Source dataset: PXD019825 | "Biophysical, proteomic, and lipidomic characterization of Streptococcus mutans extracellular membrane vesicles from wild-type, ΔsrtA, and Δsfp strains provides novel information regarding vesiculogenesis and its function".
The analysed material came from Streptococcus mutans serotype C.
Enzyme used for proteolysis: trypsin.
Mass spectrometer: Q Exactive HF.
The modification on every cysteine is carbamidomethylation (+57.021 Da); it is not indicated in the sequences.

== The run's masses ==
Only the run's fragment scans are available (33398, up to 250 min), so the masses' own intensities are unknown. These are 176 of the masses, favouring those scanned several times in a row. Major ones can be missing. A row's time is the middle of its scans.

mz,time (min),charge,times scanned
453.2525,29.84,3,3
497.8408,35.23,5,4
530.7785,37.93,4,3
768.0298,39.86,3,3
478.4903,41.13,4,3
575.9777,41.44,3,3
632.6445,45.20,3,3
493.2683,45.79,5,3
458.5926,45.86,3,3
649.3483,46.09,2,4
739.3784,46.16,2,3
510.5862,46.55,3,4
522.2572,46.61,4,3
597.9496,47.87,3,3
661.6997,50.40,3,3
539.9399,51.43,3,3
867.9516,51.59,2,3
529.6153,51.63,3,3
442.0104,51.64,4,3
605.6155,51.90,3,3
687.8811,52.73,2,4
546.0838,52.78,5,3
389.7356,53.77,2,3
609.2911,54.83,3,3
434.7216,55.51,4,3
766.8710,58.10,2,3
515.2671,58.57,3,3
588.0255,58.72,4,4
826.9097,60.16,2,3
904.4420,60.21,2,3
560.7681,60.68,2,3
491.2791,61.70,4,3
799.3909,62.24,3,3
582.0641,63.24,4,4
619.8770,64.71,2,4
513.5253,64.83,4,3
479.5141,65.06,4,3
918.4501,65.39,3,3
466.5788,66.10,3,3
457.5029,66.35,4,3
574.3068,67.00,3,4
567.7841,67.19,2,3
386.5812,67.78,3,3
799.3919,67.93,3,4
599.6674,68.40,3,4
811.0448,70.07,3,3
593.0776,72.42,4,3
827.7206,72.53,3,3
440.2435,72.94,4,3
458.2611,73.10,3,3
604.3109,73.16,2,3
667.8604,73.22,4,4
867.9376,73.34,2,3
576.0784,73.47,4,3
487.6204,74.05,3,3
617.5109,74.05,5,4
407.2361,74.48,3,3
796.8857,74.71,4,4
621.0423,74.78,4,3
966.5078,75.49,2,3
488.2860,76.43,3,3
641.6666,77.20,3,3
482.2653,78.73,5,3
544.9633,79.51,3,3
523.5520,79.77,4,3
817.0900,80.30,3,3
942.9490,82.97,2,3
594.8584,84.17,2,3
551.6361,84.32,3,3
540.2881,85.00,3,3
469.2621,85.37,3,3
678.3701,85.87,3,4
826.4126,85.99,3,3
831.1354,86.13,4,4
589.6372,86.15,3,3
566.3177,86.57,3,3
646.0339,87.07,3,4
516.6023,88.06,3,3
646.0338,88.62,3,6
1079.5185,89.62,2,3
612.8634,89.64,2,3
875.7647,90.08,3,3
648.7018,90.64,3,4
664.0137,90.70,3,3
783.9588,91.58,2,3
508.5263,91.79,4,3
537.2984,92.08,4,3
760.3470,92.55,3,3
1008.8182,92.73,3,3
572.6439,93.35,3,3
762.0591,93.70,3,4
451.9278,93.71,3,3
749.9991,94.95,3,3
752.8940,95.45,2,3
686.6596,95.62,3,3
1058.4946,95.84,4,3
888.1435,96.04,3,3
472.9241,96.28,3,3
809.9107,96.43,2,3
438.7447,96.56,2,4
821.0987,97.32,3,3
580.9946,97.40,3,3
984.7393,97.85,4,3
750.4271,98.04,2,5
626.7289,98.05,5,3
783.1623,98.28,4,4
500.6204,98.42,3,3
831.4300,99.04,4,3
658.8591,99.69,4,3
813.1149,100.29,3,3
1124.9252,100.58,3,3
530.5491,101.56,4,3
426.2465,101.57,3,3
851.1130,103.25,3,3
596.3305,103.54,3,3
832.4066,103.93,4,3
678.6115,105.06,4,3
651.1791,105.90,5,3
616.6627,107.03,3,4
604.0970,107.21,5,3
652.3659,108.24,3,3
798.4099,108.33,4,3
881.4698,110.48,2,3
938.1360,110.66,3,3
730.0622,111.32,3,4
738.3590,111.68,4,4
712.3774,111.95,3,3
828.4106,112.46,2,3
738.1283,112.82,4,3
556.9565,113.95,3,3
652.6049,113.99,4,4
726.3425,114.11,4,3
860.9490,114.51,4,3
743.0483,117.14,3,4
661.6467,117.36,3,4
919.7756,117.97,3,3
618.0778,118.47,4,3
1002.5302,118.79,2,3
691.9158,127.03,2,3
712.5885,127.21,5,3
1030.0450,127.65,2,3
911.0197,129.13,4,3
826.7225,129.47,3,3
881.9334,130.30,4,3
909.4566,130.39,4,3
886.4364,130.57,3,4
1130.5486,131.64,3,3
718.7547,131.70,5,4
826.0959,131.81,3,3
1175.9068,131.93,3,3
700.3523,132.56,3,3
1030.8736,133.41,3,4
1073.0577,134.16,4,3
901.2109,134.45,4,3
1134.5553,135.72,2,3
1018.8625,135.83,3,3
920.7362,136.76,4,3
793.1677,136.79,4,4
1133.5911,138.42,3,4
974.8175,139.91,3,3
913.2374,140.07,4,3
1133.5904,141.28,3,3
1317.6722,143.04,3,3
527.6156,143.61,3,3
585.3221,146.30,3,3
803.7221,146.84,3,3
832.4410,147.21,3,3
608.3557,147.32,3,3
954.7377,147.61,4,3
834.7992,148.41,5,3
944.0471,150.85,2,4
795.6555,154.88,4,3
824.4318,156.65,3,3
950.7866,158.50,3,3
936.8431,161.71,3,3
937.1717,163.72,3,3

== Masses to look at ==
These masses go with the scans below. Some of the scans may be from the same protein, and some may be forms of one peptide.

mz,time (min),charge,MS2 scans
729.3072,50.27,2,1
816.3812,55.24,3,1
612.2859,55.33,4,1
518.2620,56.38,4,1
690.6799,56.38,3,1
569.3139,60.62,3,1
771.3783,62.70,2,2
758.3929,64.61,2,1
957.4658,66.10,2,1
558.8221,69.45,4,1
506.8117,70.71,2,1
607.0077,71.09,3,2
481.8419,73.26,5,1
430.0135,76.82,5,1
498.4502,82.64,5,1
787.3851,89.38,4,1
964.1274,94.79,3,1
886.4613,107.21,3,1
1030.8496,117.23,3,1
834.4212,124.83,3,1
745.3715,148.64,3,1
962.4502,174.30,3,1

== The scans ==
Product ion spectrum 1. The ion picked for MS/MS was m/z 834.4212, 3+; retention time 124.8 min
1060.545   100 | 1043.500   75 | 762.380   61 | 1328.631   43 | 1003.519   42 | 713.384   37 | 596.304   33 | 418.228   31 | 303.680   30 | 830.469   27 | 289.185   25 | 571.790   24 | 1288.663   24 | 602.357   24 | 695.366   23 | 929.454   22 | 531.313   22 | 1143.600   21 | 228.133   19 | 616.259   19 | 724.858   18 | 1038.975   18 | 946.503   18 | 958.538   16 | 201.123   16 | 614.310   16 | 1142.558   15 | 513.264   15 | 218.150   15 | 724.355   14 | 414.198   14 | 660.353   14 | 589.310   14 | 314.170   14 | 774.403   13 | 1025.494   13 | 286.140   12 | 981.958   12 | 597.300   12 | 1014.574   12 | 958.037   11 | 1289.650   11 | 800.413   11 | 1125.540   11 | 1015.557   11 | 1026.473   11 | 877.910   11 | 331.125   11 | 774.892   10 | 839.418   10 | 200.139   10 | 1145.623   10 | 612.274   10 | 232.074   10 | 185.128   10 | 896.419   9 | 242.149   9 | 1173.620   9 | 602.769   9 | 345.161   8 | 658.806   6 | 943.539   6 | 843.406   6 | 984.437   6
Peaks accounted for:
ion	m/z
y(2) +AK	218.150
y(3) +A	289.185
y(4) +E	418.228
y(5) +L	531.313
y(6) +A	602.357
y(7) +C	762.380
y(9) +LA	946.503
y(10) +G	1003.519
y(11) +G	1060.545
y(12) +L	1173.620
y(13) +D	1288.663
b(5)	513.264
b(6) +T	614.310
b(7) +V	713.384
b(8) +S	800.413
b(9) +E	929.454
b(10) +N	1043.500
b(11) +V	1142.558
b(13) +AD	1328.631
y(2)-H2O	200.139
y(2)-NH3	201.123
b(6)-H2O	596.304
b(7)-H2O	695.366
b(10)-H2O	1025.494
b(10)-NH3	1026.473
b(11)-NH3	1125.540
int(LA)	185.128
int(LGG)	228.133
int(AC)	232.074
int(QL)	242.149
int(VAD)	286.140
int(ALE)	314.170
int(SEN)	331.125
int(LAC)	345.161
int(N(deam)GQL)	414.198
Putative peptide: VN(deam)GQLTVSENVADLGGLACALEAAK
Estimated confidence: 95%
Not ruled out: VNGQ(deam)LTVSENVADLGGLACALEAAK, probability 5%
Too few site-determining ions to place the modification firmly.
From: Endopeptidase (IGS65_006990, A0AAX1K123)

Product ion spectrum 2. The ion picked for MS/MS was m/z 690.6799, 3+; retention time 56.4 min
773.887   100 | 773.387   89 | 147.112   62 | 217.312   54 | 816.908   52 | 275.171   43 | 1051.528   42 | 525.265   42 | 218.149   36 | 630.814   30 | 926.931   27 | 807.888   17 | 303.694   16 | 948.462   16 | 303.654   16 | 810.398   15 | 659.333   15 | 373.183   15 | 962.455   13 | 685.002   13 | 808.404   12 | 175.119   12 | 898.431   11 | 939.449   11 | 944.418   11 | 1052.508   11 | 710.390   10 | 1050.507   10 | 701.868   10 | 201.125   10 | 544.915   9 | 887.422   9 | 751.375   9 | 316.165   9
Peaks accounted for:
ion	m/z
y(1) +K	147.112
y(2) +A	218.149
y(3) +G	275.171
y(5) +SY	525.265
y(8) +GLD	810.398
y(9) +E	939.449
b(3) +RTD	373.183
b(10) 2+	630.814
b(11) 2+ +G	659.333
b(13) 2+ +LD	773.387
b(14) 2+ +S	816.908
b(15) 2+ +Y	898.431
b(16) 2+ +G	926.931
b(17) 2+ +A	962.455
y(2)-NH3	201.125
y(17)-H2O 2+	948.462
b(6)-NH3	710.390
b(14)-H2O 2+	807.888
parent-NH3 3+	685.002
b(13) 2+ M+1	773.887
Putative peptide: RTDRVVEQFEGLDSYGAK
Estimated confidence: 99%
From: Endopeptidase (IGS65_006990, A0AAX1K123)

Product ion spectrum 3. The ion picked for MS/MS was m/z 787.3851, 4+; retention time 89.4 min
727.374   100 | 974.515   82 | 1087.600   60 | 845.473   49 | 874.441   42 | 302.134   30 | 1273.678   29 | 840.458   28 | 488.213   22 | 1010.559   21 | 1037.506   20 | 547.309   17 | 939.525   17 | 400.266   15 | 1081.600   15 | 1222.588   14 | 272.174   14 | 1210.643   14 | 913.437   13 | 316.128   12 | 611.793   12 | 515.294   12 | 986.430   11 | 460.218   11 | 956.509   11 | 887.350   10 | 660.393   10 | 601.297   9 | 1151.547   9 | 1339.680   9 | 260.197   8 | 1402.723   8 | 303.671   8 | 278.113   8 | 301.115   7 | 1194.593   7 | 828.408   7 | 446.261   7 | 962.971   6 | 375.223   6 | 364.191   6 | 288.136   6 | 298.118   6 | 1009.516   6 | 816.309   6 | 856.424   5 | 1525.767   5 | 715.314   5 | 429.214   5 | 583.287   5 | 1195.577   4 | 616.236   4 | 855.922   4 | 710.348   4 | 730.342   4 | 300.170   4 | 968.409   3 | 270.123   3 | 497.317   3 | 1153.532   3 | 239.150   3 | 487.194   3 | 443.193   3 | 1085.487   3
Peaks accounted for:
ion	m/z
y(2) +PR	272.174
y(3) +K	400.266
y(4) +D	515.294
y(7) +IPD	840.458
y(8) +V	939.525
y(9) +A	1010.559
y(10) +A	1081.600
y(11) +E	1210.643
y(12) +E	1339.680
y(13) +W	1525.767
y(15) 2+ +GQ	855.922
y(16) 2+ +N(deam)	913.437
y(17) 2+ +V	962.971
b(4)	497.317
b(6) +DD	727.374
b(6) 2+	364.191
b(7) +F	874.441
b(8) +Y	1037.506
b(9) +N	1151.547
b(10) +A	1222.588
b(10) 2+	611.793
b(2)-NH3	239.150
b(6)-NH3	710.348
b(7)-H2O	856.424
b(7)-NH3 2+	429.214
a(8)	1009.516
a(10)	1194.593
int(YN)	278.113
int(WE-CO)	288.136
int(WE-H2O)	298.118
int(N(deam)GQ)	301.115
int(WE)	316.128
int(N(deam)GQW)	487.194
Putative peptide: VRLQDDFYNAVN(deam)GQWEEAAVIPDDKPR
Estimated confidence: 95%
From: Endopeptidase (IGS65_006990, A0AAX1K123)

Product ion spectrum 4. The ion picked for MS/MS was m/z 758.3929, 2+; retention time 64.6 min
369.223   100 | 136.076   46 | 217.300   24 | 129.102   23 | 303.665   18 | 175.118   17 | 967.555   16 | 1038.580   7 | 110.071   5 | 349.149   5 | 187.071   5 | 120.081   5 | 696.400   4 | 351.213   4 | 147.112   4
Peaks accounted for:
ion	m/z
y(1) +R	175.118
y(3) +PP	369.223
y(6) +IVD	696.400
y(9) +SAL	967.555
b(2) +EG	187.071
y(3)-H2O	351.213
int(GYQ)	349.149
immonium Y	136.076
Putative peptide: EGYQASALIVDPPR
Estimated confidence: 90%
From: a variant or close relative of Uncharacterized RNA methyltransferase SMU_1779c (SMU_1779c, Q8DSK3)

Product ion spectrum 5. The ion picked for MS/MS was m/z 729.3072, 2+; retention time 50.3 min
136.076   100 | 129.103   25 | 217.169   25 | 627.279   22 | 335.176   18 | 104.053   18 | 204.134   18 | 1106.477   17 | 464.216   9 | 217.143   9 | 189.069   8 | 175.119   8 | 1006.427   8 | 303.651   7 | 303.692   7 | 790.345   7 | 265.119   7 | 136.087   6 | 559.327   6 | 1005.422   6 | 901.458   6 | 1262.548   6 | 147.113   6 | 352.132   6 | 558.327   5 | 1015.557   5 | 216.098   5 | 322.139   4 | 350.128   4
Peaks accounted for:
ion	m/z
y(1) +K	147.113
y(2) +G	204.134
y(3) +M	335.176
y(4) +E	464.216
y(5) +Y	627.279
y(6) +Y	790.345
y(8) +NT	1005.422
y(9) +T	1106.477
b(2) +MG	189.069
b(3) +Y	352.132
y(1)-H2O	129.103
int(TN)	216.098
int(YT)	265.119
int(GYT)	322.139
immonium M	104.053
immonium Y	136.076
y(8) M+1	1006.427
Putative peptide: MGYTNTYYEMGK
Estimated confidence: 99%
From: Uncharacterized RNA methyltransferase SMU_1779c (SMU_1779c, Q8DSK3)

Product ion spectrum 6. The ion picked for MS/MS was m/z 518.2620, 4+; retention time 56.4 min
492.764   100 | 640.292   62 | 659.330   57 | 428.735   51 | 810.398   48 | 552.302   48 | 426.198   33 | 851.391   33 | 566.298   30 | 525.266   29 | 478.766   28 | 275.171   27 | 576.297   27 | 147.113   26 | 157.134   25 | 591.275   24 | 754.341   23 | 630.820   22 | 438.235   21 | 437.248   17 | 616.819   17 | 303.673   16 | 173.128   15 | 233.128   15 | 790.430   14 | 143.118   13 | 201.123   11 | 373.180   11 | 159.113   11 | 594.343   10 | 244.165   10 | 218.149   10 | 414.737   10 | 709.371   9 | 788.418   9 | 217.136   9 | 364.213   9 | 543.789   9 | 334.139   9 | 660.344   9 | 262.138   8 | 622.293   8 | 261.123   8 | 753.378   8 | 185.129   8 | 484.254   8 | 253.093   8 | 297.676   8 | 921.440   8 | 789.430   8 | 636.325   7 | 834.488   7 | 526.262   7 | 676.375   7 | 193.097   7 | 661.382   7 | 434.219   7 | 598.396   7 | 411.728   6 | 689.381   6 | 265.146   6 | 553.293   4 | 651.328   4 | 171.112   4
Same neutral mass as scan 2, in a different charge state and at about the same time. Recurring here: scan 2's b(3), b(10) 2+, b(11) 2+, y(1), y(2), y(3), y(5) and y(8).
Peaks accounted for:
ion	m/z
y(1) +K	147.113
y(2) +A	218.149
y(3) +G	275.171
y(4) +Y	438.235
y(5) +S	525.266
y(6) +D	640.292
y(7) +L	753.378
y(8) +G	810.398
b(3) +RTD	373.180
b(4) 2+ +R	265.146
b(6) 2+ +VV	364.213
b(7) 2+ +E	428.735
b(8) 2+ +Q	492.764
b(9) 2+ +F	566.298
b(10) 2+ +E	630.820
b(11) 2+ +G	659.330
y(2)-NH3	201.123
b(8)-NH3 2+	484.254
int(GL-CO)	143.118
int(GL)	171.112
int(FEG)	334.139
Putative peptide: RTDRVVEQFEGLDSYGAK
Estimated confidence: 99%
From: Endopeptidase (IGS65_006990, A0AAX1K123)

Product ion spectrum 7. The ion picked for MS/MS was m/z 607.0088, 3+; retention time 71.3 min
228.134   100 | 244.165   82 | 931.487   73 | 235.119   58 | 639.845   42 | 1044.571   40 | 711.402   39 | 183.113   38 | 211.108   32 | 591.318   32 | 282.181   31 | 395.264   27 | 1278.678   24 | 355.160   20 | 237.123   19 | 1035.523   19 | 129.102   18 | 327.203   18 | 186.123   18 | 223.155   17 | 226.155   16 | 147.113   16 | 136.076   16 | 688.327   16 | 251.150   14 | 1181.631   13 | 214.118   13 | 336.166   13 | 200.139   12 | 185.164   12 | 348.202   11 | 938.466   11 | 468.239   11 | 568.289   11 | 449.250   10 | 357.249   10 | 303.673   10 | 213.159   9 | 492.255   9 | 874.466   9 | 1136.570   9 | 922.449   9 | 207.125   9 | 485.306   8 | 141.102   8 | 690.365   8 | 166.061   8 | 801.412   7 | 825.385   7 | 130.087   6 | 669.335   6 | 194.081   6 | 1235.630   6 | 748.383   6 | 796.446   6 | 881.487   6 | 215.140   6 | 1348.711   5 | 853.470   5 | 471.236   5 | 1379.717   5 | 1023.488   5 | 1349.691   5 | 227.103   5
Peaks accounted for:
ion	m/z
y(1) +K	147.113
y(2) +P	244.165
y(3) +L	357.249
y(4) +Q	485.306
y(6) +PE	711.402
y(7) +Y	874.466
y(8) +G	931.487
y(9) +I	1044.571
y(10) +H	1181.631
y(10) 2+	591.318
y(11) +P	1278.678
y(11) 2+	639.845
y(12) 2+ +T	690.365
y(14) 2+ +VI	796.446
y(15) 2+ +N	853.470
b(2) +LN	228.134
b(3) +V	327.203
y(1)-H2O	129.102
y(1)-NH3	130.087
y(2)-H2O	226.155
b(2)-NH3	211.108
a(2)	200.139
int(VI-CO)	185.164
int(NV-CO)	186.123
int(PH-CO)	207.125
int(VI)	213.159
int(NV)	214.118
int(IT)	215.140
int(HI-CO)	223.155
int(PE)	227.103
int(PH)	235.119
int(HI)	251.150
int(TPH)	336.166
int(PHI)	348.202
int(PEQ)	355.160
int(ITPH)	449.250
int(HIGY)	471.236
int(PHIGY)	568.289
immonium Y	136.076
Putative peptide: LNVITPHIGYPEQLPK
Estimated confidence: 99%
From: Endopeptidase (IGS65_006990, A0AAX1K123)

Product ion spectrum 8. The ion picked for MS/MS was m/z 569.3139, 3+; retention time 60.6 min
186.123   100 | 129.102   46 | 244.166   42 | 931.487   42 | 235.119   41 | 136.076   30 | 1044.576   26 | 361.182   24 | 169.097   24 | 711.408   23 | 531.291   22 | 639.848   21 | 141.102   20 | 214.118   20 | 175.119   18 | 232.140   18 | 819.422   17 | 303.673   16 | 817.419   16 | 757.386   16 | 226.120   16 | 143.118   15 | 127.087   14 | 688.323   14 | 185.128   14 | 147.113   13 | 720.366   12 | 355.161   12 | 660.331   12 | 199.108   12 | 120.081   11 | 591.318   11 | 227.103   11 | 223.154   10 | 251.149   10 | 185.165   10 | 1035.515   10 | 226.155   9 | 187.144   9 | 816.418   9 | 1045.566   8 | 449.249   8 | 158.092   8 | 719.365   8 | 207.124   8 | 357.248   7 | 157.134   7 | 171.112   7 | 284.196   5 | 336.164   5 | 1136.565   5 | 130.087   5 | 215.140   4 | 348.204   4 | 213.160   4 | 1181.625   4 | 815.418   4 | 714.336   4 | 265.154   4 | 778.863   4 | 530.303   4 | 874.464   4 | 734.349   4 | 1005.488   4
Relative to scan 7, the neutral mass is about 113.08 Da lighter. Recurring here: that scan's y(3), y(6), y(7), y(8), y(9), y(10), y(10) 2+ and y(11) 2+. Shifted by that mass: that scan's b(3) to 214.118 (b(2) here).
Peaks accounted for:
ion	m/z
y(1) +K	147.113
y(2) +P	244.166
y(3) +L	357.248
y(6) +PEQ	711.408
y(7) +Y	874.464
y(8) +G	931.487
y(9) +I	1044.576
y(10) +H	1181.625
y(10) 2+	591.318
y(11) 2+ +P	639.848
b(2) +NV	214.118
y(1)-H2O	129.102
y(1)-NH3	130.087
y(2)-H2O	226.155
a(2)	186.123
int(TPH)	336.164
int(PHI)	348.204
int(PEQ)	355.161
int(ITPH)	449.249
immonium Y	136.076
Putative peptide: NVITPHIGYPEQLPK
Estimated confidence: 99%
From: Endopeptidase (IGS65_006990, A0AAX1K123)

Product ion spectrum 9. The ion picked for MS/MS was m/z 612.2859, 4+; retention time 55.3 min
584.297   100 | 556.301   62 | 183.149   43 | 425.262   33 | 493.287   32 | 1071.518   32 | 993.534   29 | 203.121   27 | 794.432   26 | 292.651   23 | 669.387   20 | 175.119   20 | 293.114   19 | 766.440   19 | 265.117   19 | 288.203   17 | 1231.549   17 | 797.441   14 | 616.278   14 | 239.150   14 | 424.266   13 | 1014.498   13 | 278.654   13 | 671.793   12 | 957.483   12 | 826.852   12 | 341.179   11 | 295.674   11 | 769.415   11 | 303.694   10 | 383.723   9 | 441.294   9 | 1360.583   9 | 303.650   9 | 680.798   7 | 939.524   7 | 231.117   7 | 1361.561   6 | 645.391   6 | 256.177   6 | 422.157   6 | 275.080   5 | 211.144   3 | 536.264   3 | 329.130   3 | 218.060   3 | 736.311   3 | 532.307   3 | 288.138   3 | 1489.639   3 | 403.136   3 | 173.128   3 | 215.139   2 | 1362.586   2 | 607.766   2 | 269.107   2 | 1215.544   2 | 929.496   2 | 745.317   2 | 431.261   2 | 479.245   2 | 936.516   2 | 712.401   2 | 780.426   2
Peaks accounted for:
ion	m/z
y(1) +R	175.119
y(2) +L	288.203
y(3) +H	425.262
y(4) +M	556.301
y(4) 2+	278.654
y(5) +I	669.387
y(6) +Q	797.441
y(8) +GC	1014.498
y(9) +G	1071.518
y(9) 2+	536.264
y(10) +C	1231.549
y(10) 2+	616.278
y(11) +E	1360.583
y(11) 2+	680.798
y(13) 2+ +YE	826.852
b(2) +VR	256.177
b(4) +PA	424.266
b(5) +C	584.297
b(5) 2+	292.651
b(6) 2+ +P	341.179
b(7) +I	794.432
y(10)-NH3 2+	607.766
y(11)-H2O 2+	671.793
y(12)-H2O 2+	736.311
b(2)-NH3	239.150
a(7)	766.440
int(PI-CO)	183.149
int(PI)	211.144
int(CG)	218.060
int(YE-CO)	265.117
int(MH)	269.107
int(CGG)	275.080
int(YE)	293.114
int(PAC)	329.130
int(GGCQ)	403.136
int(YEE)	422.157
Putative peptide: VRPACPIYEECGGCQIMHLR
Estimated confidence: 99%
From: Uncharacterized RNA methyltransferase SMU_1779c (SMU_1779c, Q8DSK3)

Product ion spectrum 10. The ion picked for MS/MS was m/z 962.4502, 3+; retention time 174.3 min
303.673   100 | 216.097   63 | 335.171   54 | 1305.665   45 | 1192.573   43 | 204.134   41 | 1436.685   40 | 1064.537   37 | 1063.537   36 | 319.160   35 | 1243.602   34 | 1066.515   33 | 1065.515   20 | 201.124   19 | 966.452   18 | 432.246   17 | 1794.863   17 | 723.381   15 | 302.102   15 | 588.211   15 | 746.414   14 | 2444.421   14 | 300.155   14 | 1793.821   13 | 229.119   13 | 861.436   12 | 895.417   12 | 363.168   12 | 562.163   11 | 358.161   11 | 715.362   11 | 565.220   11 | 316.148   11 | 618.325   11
Peaks accounted for:
ion	m/z
y(2) +GK	204.134
y(3) +D	319.160
y(4) +L	432.246
y(5) +W	618.325
y(6) +K	746.414
y(7) +D	861.436
y(9) +TT	1063.537
y(10) +E	1192.573
y(11) +L	1305.665
y(12) +M	1436.685
b(3) +TGG	216.097
b(4) +F	363.168
b(6) +SD	565.220
a(4)	335.171
int(DL-CO)	201.124
int(DL)	229.119
int(DLA)	300.155
int(SDL)	316.148
int(DIE)	358.161
y(9) M+1	1064.537
Putative peptide: TGGFSDLADDIEDLMLETTDKWLDGK
Estimated confidence: 99%
From: Endopeptidase (IGS65_006990, A0AAX1K123)

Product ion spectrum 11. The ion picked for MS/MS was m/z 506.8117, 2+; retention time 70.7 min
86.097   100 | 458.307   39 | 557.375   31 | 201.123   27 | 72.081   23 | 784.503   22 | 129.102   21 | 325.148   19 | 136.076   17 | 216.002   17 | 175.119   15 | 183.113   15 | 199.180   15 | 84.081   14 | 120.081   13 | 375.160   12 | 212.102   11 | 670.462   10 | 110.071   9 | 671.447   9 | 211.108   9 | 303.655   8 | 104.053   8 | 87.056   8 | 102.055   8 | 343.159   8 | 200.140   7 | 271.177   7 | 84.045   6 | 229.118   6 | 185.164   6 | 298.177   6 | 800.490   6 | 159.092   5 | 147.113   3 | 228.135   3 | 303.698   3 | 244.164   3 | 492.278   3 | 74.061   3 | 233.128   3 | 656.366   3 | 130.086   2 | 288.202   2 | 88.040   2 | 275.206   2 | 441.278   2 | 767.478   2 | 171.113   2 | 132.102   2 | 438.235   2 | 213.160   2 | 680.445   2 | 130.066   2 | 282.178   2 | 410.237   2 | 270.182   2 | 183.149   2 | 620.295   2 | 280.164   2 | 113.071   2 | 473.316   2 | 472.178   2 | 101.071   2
Peaks accounted for:
ion	m/z
y(1) +R	175.119
y(2) +I	288.202
y(4) +GI	458.307
y(5) +V	557.375
y(6) +L	670.462
y(7) +N	784.503
b(2) +EV	229.118
b(3) +N	343.159
y(2)-NH3	271.177
y(4)-NH3	441.278
y(7)-NH3	767.478
b(2)-H2O	211.108
b(3)-H2O	325.148
b(4)-H2O	438.235
a(1)	102.055
a(2)	201.123
int(GI)	171.113
int(LV-CO)	185.164
int(NL-CO)	200.140
int(LV)	213.160
int(NL)	228.135
int(LVG)	270.182
immonium V	72.081
immonium E-H2O	84.045
immonium L/I	86.097
immonium N	87.056
Putative peptide: EVNLVGIIR
Estimated confidence: 99%
From: Uncharacterized RNA methyltransferase SMU_1779c (SMU_1779c, Q8DSK3)

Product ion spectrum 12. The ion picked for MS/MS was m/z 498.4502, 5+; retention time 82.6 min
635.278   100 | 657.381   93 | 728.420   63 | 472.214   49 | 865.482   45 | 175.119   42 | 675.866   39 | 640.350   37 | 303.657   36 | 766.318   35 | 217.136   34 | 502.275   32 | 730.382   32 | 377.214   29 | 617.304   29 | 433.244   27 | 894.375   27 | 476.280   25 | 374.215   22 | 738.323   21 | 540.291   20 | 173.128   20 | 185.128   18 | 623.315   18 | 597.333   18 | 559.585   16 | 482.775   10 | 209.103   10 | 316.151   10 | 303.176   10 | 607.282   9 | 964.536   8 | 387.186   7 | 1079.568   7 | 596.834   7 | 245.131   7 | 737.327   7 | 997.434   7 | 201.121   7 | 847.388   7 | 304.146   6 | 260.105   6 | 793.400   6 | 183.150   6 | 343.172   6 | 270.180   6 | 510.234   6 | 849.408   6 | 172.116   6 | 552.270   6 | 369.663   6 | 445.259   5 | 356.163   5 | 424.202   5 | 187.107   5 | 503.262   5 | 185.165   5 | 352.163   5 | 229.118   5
Peaks accounted for:
ion	m/z
y(1) +R	175.119
y(5)	657.381
y(6) +A	728.420
y(7) +H	865.482
y(7) 2+	433.244
y(8) +V	964.536
y(8) 2+	482.775
y(9) +D	1079.568
y(9) 2+	540.291
y(10) 2+ +I	596.834
y(11) 2+ +S	640.350
y(12) 2+ +A	675.866
b(3) +ARD	343.172
b(4) +E	472.214
b(5) +Y	635.278
b(6) +M	766.318
b(7) +Q	894.375
a(5)	607.282
a(6)	738.323
int(SI-CO)	173.128
int(LA)	185.128
int(SI)	201.121
int(HA)	209.103
int(ML-CO)	217.136
int(ID)	229.118
int(ML)	245.131
int(MQ)	260.105
int(SID)	316.151
int(DVH)	352.163
int(ASID)	387.186
Putative peptide: ARDEYMQMLASIDVHAPAKWR
Estimated confidence: 99%
From: Endopeptidase (IGS65_006990, A0AAX1K123)

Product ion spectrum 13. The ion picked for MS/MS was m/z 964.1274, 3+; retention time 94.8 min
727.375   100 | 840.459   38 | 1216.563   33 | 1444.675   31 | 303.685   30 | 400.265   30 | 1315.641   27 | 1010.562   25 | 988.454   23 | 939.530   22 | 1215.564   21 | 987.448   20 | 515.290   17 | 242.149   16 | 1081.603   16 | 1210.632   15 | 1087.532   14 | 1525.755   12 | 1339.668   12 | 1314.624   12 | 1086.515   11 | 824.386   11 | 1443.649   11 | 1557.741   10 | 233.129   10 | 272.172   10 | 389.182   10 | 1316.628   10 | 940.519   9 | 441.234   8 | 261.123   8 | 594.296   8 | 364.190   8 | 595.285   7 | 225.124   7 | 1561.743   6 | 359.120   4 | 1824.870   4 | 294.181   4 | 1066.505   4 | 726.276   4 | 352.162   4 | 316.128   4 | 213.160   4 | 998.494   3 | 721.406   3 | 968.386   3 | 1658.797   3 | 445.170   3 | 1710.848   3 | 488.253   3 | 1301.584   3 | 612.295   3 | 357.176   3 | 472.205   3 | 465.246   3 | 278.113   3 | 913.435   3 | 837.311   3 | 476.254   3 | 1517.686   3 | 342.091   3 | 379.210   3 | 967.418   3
Relative to scan 3, the neutral mass is about 256.15 Da lighter. The peaks in common include that scan's y(4), y(7), y(8), y(9), y(10), y(11), y(12) and y(13).
Peaks accounted for:
ion	m/z
y(2) +PR	272.172
y(3) +K	400.265
y(4) +D	515.290
y(6) +PD	727.375
y(6) 2+	364.190
y(7) +I	840.459
y(8) +V	939.530
y(9) +A	1010.562
y(10) +A	1081.603
y(11) +E	1210.632
y(12) +E	1339.668
y(13) +W	1525.755
y(15) +GQ	1710.848
y(16) +N	1824.870
b(2) +LQ	242.149
b(3) +D	357.176
b(4) +D	472.205
b(8)	967.418
b(2)-NH3	225.124
b(23)-NH3 2+	1301.584
int(VI)	213.160
int(YN)	278.113
int(WE)	316.128
int(QDD)	359.120
int(WEE)	445.170
Putative peptide: LQDDFYNAVNGQWEEAAVIPDDKPR
Estimated confidence: 99%
From: Endopeptidase (IGS65_006990, A0AAX1K123)
Further peaks fit a co-eluting peptide: GNPTLEVEVYTESGAFGR [z=2] - y(3) 379.210, y(6) 594.296, b(6) 612.295, y(8) 824.386, y(9) 987.448, y(10) 1086.515, y(11) 1215.564, y(12) 1314.624

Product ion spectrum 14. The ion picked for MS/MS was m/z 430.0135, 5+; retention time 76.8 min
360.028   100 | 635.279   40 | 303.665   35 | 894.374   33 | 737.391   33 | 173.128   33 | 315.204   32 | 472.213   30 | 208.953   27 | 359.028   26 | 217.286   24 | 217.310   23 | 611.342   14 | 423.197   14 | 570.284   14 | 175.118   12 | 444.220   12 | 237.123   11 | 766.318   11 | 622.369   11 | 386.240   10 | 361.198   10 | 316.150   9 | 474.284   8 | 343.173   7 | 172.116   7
Compared with scan 12, this peptide measures about 342.18 Da lighter. Recurring here: that scan's b(3), b(4), b(5), b(6) and b(7). Shifted by that mass: that scan's y(5) to 315.204 (y(3) here), y(6) to 386.240 (y(4) here), y(9) to 737.391 (y(7) here).
Peaks accounted for:
ion	m/z
y(3) +PAK	315.204
y(4) +A	386.240
y(6) +VH	622.369
y(7) +D	737.391
b(3) +ARD	343.173
b(4) +E	472.213
b(5) +Y	635.279
b(6) +M	766.318
b(7) +Q	894.374
a(4)	444.220
int(SID)	316.150
int(DVHA)	423.197
Putative peptide: ARDEYMQMLASIDVHAPAK
Estimated confidence: 99%
From: Endopeptidase (IGS65_006990, A0AAX1K123)

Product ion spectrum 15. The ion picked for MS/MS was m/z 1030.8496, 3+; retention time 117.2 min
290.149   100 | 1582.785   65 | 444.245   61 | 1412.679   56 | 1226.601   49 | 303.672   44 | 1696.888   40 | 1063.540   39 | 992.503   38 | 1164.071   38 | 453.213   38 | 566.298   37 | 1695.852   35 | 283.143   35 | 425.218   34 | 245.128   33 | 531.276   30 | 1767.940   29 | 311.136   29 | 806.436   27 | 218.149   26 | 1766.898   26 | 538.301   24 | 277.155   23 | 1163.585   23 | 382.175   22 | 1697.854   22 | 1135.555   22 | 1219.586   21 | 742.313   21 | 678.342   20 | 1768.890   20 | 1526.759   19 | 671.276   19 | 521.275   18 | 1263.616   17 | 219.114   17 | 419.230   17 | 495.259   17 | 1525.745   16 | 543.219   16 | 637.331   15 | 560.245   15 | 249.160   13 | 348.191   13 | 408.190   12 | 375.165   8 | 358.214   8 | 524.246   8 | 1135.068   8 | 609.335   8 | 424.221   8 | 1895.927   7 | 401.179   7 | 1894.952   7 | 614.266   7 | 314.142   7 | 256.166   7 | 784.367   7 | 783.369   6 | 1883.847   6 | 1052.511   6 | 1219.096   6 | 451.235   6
Peaks accounted for:
ion	m/z
y(2) +AK	218.149
y(4) +PE	444.245
y(5) +S	531.276
y(6) +F	678.342
y(7) +K	806.436
y(9) +GE	992.503
y(10) +A	1063.540
y(11) +Y	1226.601
y(12) +W	1412.679
y(13) +L	1525.745
y(14) +G	1582.785
y(15) +L	1695.852
y(16) +A	1766.898
y(17) +Q	1894.952
y(20) 2+ +PYN	1135.068
y(21) 2+ +G	1163.585
b(3) +AAF	290.149
b(4) +Y	453.213
b(5) +L	566.298
b(6) +A	637.331
y(22)-NH3 2+	1219.096
a(4)	425.218
a(5)	538.301
a(6)	609.335
int(YL-CO)	249.160
int(YL)	277.155
int(FY-CO)	283.143
int(FY)	311.136
int(NQA)	314.142
int(YLA)	348.191
int(PYN)	375.165
int(AFY)	382.175
int(FYL)	424.221
int(AFYL)	495.259
y(13) M+1	1526.759
Putative peptide: AAFYLAQGPYNQALGLWYAGEKFSPEAK
Estimated confidence: 99%
From: Endopeptidase (IGS65_006990, A0AAX1K123)

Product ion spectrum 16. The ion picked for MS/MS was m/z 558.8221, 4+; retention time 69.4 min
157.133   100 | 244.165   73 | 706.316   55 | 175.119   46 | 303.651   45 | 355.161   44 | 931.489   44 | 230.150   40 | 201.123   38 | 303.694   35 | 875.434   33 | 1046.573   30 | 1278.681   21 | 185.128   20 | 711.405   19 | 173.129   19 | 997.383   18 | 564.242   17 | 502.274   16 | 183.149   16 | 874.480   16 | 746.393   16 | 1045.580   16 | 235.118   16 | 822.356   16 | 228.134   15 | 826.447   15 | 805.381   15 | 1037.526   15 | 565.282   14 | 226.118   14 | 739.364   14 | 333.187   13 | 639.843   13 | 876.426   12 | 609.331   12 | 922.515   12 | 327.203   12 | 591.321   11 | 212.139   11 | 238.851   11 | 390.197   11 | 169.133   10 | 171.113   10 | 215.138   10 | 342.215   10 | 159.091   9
Compared with scan 7, this peptide measures about 413.25 Da heavier. The peaks in common include scan 7's y(2), y(6), y(7), y(8), y(10) 2+, y(11) and y(11) 2+.
Peaks accounted for:
ion	m/z
y(2) +PK	244.165
y(6)	711.405
y(7) +Y	874.480
y(8) +G	931.489
y(10) 2+ +HI	591.321
y(11) +P	1278.681
y(11) 2+	639.843
b(2) +AI	185.128
a(2)	157.133
int(LNV)	327.203
int(PEQ)	355.161
Putative peptide: AITKLNVITPHIGYPEQLPK
Estimated confidence: 90%
From: Endopeptidase (IGS65_006990, A0AAX1K123)

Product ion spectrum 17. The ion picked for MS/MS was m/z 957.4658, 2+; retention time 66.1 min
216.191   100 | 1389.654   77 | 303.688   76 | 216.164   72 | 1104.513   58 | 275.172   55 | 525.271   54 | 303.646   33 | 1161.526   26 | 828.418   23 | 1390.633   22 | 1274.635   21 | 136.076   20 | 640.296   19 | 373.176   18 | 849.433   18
Against scan 6, this peptide measures about 156.10 Da lighter. The peaks in common include scan 6's y(3), y(5) and y(6).
Peaks accounted for:
ion	m/z
y(3) +GAK	275.172
y(5) +SY	525.271
y(6) +D	640.296
y(15) 2+	849.433
b(3) +TDR	373.176
b(7)	828.418
b(9) +FE	1104.513
b(11) +GL	1274.635
b(12) +D	1389.654
immonium Y	136.076
Putative peptide: TDRVVEQFEGLDSYGAK
Estimated confidence: 90%
From: Endopeptidase (IGS65_006990, A0AAX1K123)

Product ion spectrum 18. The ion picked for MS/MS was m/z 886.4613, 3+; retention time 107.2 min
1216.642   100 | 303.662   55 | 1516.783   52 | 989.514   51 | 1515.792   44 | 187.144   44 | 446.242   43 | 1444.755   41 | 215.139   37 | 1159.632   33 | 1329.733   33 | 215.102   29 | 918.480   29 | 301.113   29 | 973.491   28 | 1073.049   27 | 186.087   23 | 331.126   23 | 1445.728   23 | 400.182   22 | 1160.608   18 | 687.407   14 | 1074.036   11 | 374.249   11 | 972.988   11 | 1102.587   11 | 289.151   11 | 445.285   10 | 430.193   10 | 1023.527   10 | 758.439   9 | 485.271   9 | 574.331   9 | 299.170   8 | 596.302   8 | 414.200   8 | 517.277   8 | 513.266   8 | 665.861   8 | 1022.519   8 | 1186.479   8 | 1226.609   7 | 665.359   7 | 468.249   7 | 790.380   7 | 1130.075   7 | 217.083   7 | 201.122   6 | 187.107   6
Relative to scan 1, the neutral mass is about 156.12 Da heavier. Recurring here: that scan's b(5). Moved by the same mass: that scan's y(7) to 918.480 (y(8) here), y(10) to 1159.632 (y(11) here), y(11) to 1216.642 (y(12) here), y(12) to 1329.733 (y(13) here), y(13) to 1444.755 (y(14) here).
Peaks accounted for:
ion	m/z
y(3) +AKR	374.249
y(4) +A	445.285
y(5) +E	574.331
y(6) +L	687.407
y(7) +A	758.439
y(8) +C	918.480
y(9) +A	989.514
y(10) +L	1102.587
y(11) +G	1159.632
y(12) +G	1216.642
y(13) +L	1329.733
y(13) 2+	665.359
y(14) +D	1444.755
y(15) +A	1515.792
y(19) 2+	972.988
y(20) 2+ +V	1022.519
y(21) 2+ +T	1073.049
b(2) +VN(deam)	215.102
b(4) +GQ	400.182
b(5) +L	513.266
b(6)-H2O	596.302
a(2)	187.107
a(5)	485.271
int(GQ)	186.087
int(LT-CO)	187.144
int(TV)	201.122
int(LT)	215.139
int(SE)	217.083
int(GQL)	299.170
int(N(deam)GQ)	301.113
int(SEN)	331.126
int(N(deam)GQL)	414.200
int(VSEN)	430.193
y(13) 2+ M+1	665.861
y(15) M+1	1516.783
Putative peptide: VN(deam)GQLTVSENVADLGGLACALEAAKR
Estimated confidence: 98%
From: Endopeptidase (IGS65_006990, A0AAX1K123)

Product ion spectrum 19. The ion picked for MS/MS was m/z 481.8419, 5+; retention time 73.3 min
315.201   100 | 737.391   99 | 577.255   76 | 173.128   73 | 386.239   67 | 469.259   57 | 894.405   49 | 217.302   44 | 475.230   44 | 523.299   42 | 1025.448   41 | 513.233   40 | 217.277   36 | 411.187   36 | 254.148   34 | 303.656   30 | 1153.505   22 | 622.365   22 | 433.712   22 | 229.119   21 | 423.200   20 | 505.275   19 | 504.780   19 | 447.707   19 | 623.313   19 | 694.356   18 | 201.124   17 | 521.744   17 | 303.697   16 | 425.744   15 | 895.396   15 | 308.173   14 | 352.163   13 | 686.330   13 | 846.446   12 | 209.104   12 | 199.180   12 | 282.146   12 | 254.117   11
Compared with scan 14, the neutral mass is about 259.14 Da heavier. Shared peaks include scan 14's y(3), y(4), y(6) and y(7). Moved by the same mass: scan 14's b(5) to 894.405 (b(7) here), b(6) to 1025.448 (b(8) here), b(7) to 1153.505 (b(9) here).
Peaks accounted for:
ion	m/z
y(3) +PAK	315.201
y(4) +A	386.239
y(5) +H	523.299
y(6) +V	622.365
y(7) +D	737.391
y(8) 2+ +I	425.744
y(9) 2+ +S	469.259
y(10) 2+ +A	504.780
b(7)	894.405
b(7) 2+	447.707
b(8) +M	1025.448
b(8) 2+	513.233
b(9) +Q	1153.505
b(9) 2+	577.255
y(2)-NH3	201.124
int(HA)	209.104
int(ID)	229.119
int(VHA)	308.173
int(DVH)	352.163
int(DVHA)	423.200
Putative peptide: MKARDEYMQMLASIDVHAPAK
Estimated confidence: 99%
From: Endopeptidase (IGS65_006990, A0AAX1K123)

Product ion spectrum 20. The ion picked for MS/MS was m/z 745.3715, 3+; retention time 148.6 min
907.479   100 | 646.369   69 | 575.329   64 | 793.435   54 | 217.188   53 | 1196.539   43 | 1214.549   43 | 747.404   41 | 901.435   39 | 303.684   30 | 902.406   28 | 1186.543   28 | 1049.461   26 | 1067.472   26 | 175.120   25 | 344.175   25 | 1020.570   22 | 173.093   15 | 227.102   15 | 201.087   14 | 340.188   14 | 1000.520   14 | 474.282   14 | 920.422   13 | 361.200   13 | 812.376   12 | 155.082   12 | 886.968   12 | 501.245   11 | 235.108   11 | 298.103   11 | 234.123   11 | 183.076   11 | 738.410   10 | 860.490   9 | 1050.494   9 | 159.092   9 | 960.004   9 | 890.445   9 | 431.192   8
Peaks accounted for:
ion	m/z
y(1) +R	175.120
y(2) +W	361.200
y(3) +I	474.282
y(4) +T	575.329
y(5) +A	646.369
y(6) +F	793.435
y(7) +N	907.479
y(8) +I	1020.570
y(15) 2+	960.004
b(2) +EA	201.087
b(8)	920.422
b(9) +F	1067.472
b(10) +F	1214.549
y(2)-NH3	344.175
y(7)-NH3	890.445
b(2)-H2O	183.076
b(3)-H2O	298.103
b(8)-H2O	902.406
b(9)-H2O	1049.461
b(10)-H2O	1196.539
a(2)	173.093
int(FS)	235.108
immonium W	159.092
Putative peptide: EADFSVRDFFINFATIWR
Estimated confidence: 99%
From: Endopeptidase (IGS65_006990, A0AAX1K123)

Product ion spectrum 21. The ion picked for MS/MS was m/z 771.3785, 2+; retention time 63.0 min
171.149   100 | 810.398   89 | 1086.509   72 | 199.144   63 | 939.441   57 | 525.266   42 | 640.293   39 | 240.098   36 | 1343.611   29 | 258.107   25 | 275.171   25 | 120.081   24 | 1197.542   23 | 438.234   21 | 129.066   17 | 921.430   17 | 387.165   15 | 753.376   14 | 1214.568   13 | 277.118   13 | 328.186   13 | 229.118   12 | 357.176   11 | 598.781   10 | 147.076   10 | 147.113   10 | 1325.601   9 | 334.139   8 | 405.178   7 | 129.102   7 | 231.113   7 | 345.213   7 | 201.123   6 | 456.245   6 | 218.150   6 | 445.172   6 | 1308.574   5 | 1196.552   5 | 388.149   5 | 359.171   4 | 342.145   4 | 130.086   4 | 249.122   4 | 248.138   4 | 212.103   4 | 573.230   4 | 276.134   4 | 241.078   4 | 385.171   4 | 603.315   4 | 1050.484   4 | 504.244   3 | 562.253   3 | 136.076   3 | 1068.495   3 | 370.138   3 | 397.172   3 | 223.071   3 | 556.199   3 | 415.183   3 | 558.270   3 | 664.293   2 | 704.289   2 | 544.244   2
Against scan 17, the neutral mass is about 372.17 Da lighter. Recurring here: that scan's y(3), y(5) and y(6). Moved by the same mass: scan 17's b(7) to 456.245 (b(4) here).
Peaks accounted for:
ion	m/z
y(1) +K	147.113
y(2) +A	218.150
y(3) +G	275.171
y(4) +Y	438.234
y(5) +S	525.266
y(6) +D	640.293
y(7) +L	753.376
y(8) +G	810.398
y(9) +E	939.441
y(10) +F	1086.509
y(11) +Q	1214.568
y(12) +E	1343.611
b(2) +VV	199.144
b(3) +E	328.186
b(4) +Q	456.245
b(5) +F	603.315
y(1)-H2O	129.102
y(1)-NH3	130.086
y(2)-NH3	201.123
y(9)-H2O	921.430
y(10)-H2O	1068.495
y(11)-H2O	1196.552
y(11)-NH3	1197.542
y(11)-H2O 2+	598.781
y(12)-H2O	1325.601
a(2)	171.149
int(GA)	129.066
int(VE)	229.118
int(EQ-H2O)	240.098
int(QF-CO)	248.138
int(FE-CO)	249.122
int(EQ)	258.107
int(QF)	276.134
int(FE)	277.118
int(FEG)	334.139
int(VEQ)	357.176
int(EQF-H2O)	387.165
int(EQF)	405.178
int(EGLD)	415.183
int(VEQF)	504.244
immonium F	120.081
immonium Y	136.076
Putative peptide: VVEQFEGLDSYGAK
Estimated confidence: 99%
From: Endopeptidase (IGS65_006990, A0AAX1K123)

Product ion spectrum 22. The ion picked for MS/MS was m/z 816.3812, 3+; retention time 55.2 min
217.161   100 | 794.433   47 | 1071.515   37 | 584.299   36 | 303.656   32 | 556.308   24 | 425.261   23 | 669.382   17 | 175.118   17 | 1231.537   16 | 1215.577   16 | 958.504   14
Peaks accounted for:
ion	m/z
y(1) +R	175.118
y(3) +HL	425.261
y(4) +M	556.308
y(5) +I	669.382
y(9)	1071.515
y(10) +C	1231.537
b(5)	584.299
b(7) +PI	794.433
b(10) +YEE	1215.577
Putative peptide: VRPACPIYEECGGCQIMHLR with an M+1 precursor
Estimated confidence: 90%
From: Uncharacterized RNA methyltransferase SMU_1779c (SMU_1779c, Q8DSK3)

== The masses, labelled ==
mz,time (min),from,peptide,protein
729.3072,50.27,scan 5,MGYTNTYYEMGK,SMU_1779c
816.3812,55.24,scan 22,VRPACPIYEECGGCQIMHLR with an M+1 precursor,SMU_1779c
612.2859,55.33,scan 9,VRPACPIYEECGGCQIMHLR,SMU_1779c
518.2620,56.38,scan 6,RTDRVVEQFEGLDSYGAK,Endopeptidase (A0AAX1K123)
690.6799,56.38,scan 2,RTDRVVEQFEGLDSYGAK,Endopeptidase (A0AAX1K123)
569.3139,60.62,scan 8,NVITPHIGYPEQLPK,Endopeptidase (A0AAX1K123)
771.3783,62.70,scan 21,VVEQFEGLDSYGAK,Endopeptidase (A0AAX1K123)
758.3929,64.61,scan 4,EGYQASALIVDPPR,a variant or close relative of SMU_1779c
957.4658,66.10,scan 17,TDRVVEQFEGLDSYGAK,Endopeptidase (A0AAX1K123)
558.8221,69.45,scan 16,AITKLNVITPHIGYPEQLPK,Endopeptidase (A0AAX1K123)
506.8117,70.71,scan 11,EVNLVGIIR,SMU_1779c
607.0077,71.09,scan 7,LNVITPHIGYPEQLPK,Endopeptidase (A0AAX1K123)
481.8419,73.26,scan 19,MKARDEYMQMLASIDVHAPAK,Endopeptidase (A0AAX1K123)
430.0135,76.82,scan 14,ARDEYMQMLASIDVHAPAK,Endopeptidase (A0AAX1K123)
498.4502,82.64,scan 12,ARDEYMQMLASIDVHAPAKWR,Endopeptidase (A0AAX1K123)
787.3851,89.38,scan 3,VRLQDDFYNAVN(deam)GQWEEAAVIPDDKPR,Endopeptidase (A0AAX1K123)
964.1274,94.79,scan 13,LQDDFYNAVNGQWEEAAVIPDDKPR,Endopeptidase (A0AAX1K123)
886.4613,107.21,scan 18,VN(deam)GQLTVSENVADLGGLACALEAAKR,Endopeptidase (A0AAX1K123)
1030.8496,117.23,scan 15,AAFYLAQGPYNQALGLWYAGEKFSPEAK,Endopeptidase (A0AAX1K123)
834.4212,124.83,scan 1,VN(deam)GQLTVSENVADLGGLACALEAAK (site uncertain),Endopeptidase (A0AAX1K123)
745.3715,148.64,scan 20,EADFSVRDFFINFATIWR,Endopeptidase (A0AAX1K123)
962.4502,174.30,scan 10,TGGFSDLADDIEDLMLETTDKWLDGK,Endopeptidase (A0AAX1K123)

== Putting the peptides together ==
- Scans 1, 2, 3, 6, 7, 8, 10, 12, 13, 14, 15, 16, 17, 18, 19, 20 and 21: 16 peptides of Endopeptidase (IGS65_006990, A0AAX1K123). These scans cover residues 2-54, 311-338, 370-389 and 513-597 of its 631 residues.
- Scans 4, 5, 9, 11 and 22: 4 peptides of Uncharacterized RNA methyltransferase SMU_1779c (SMU_1779c, Q8DSK3) or of its close relatives.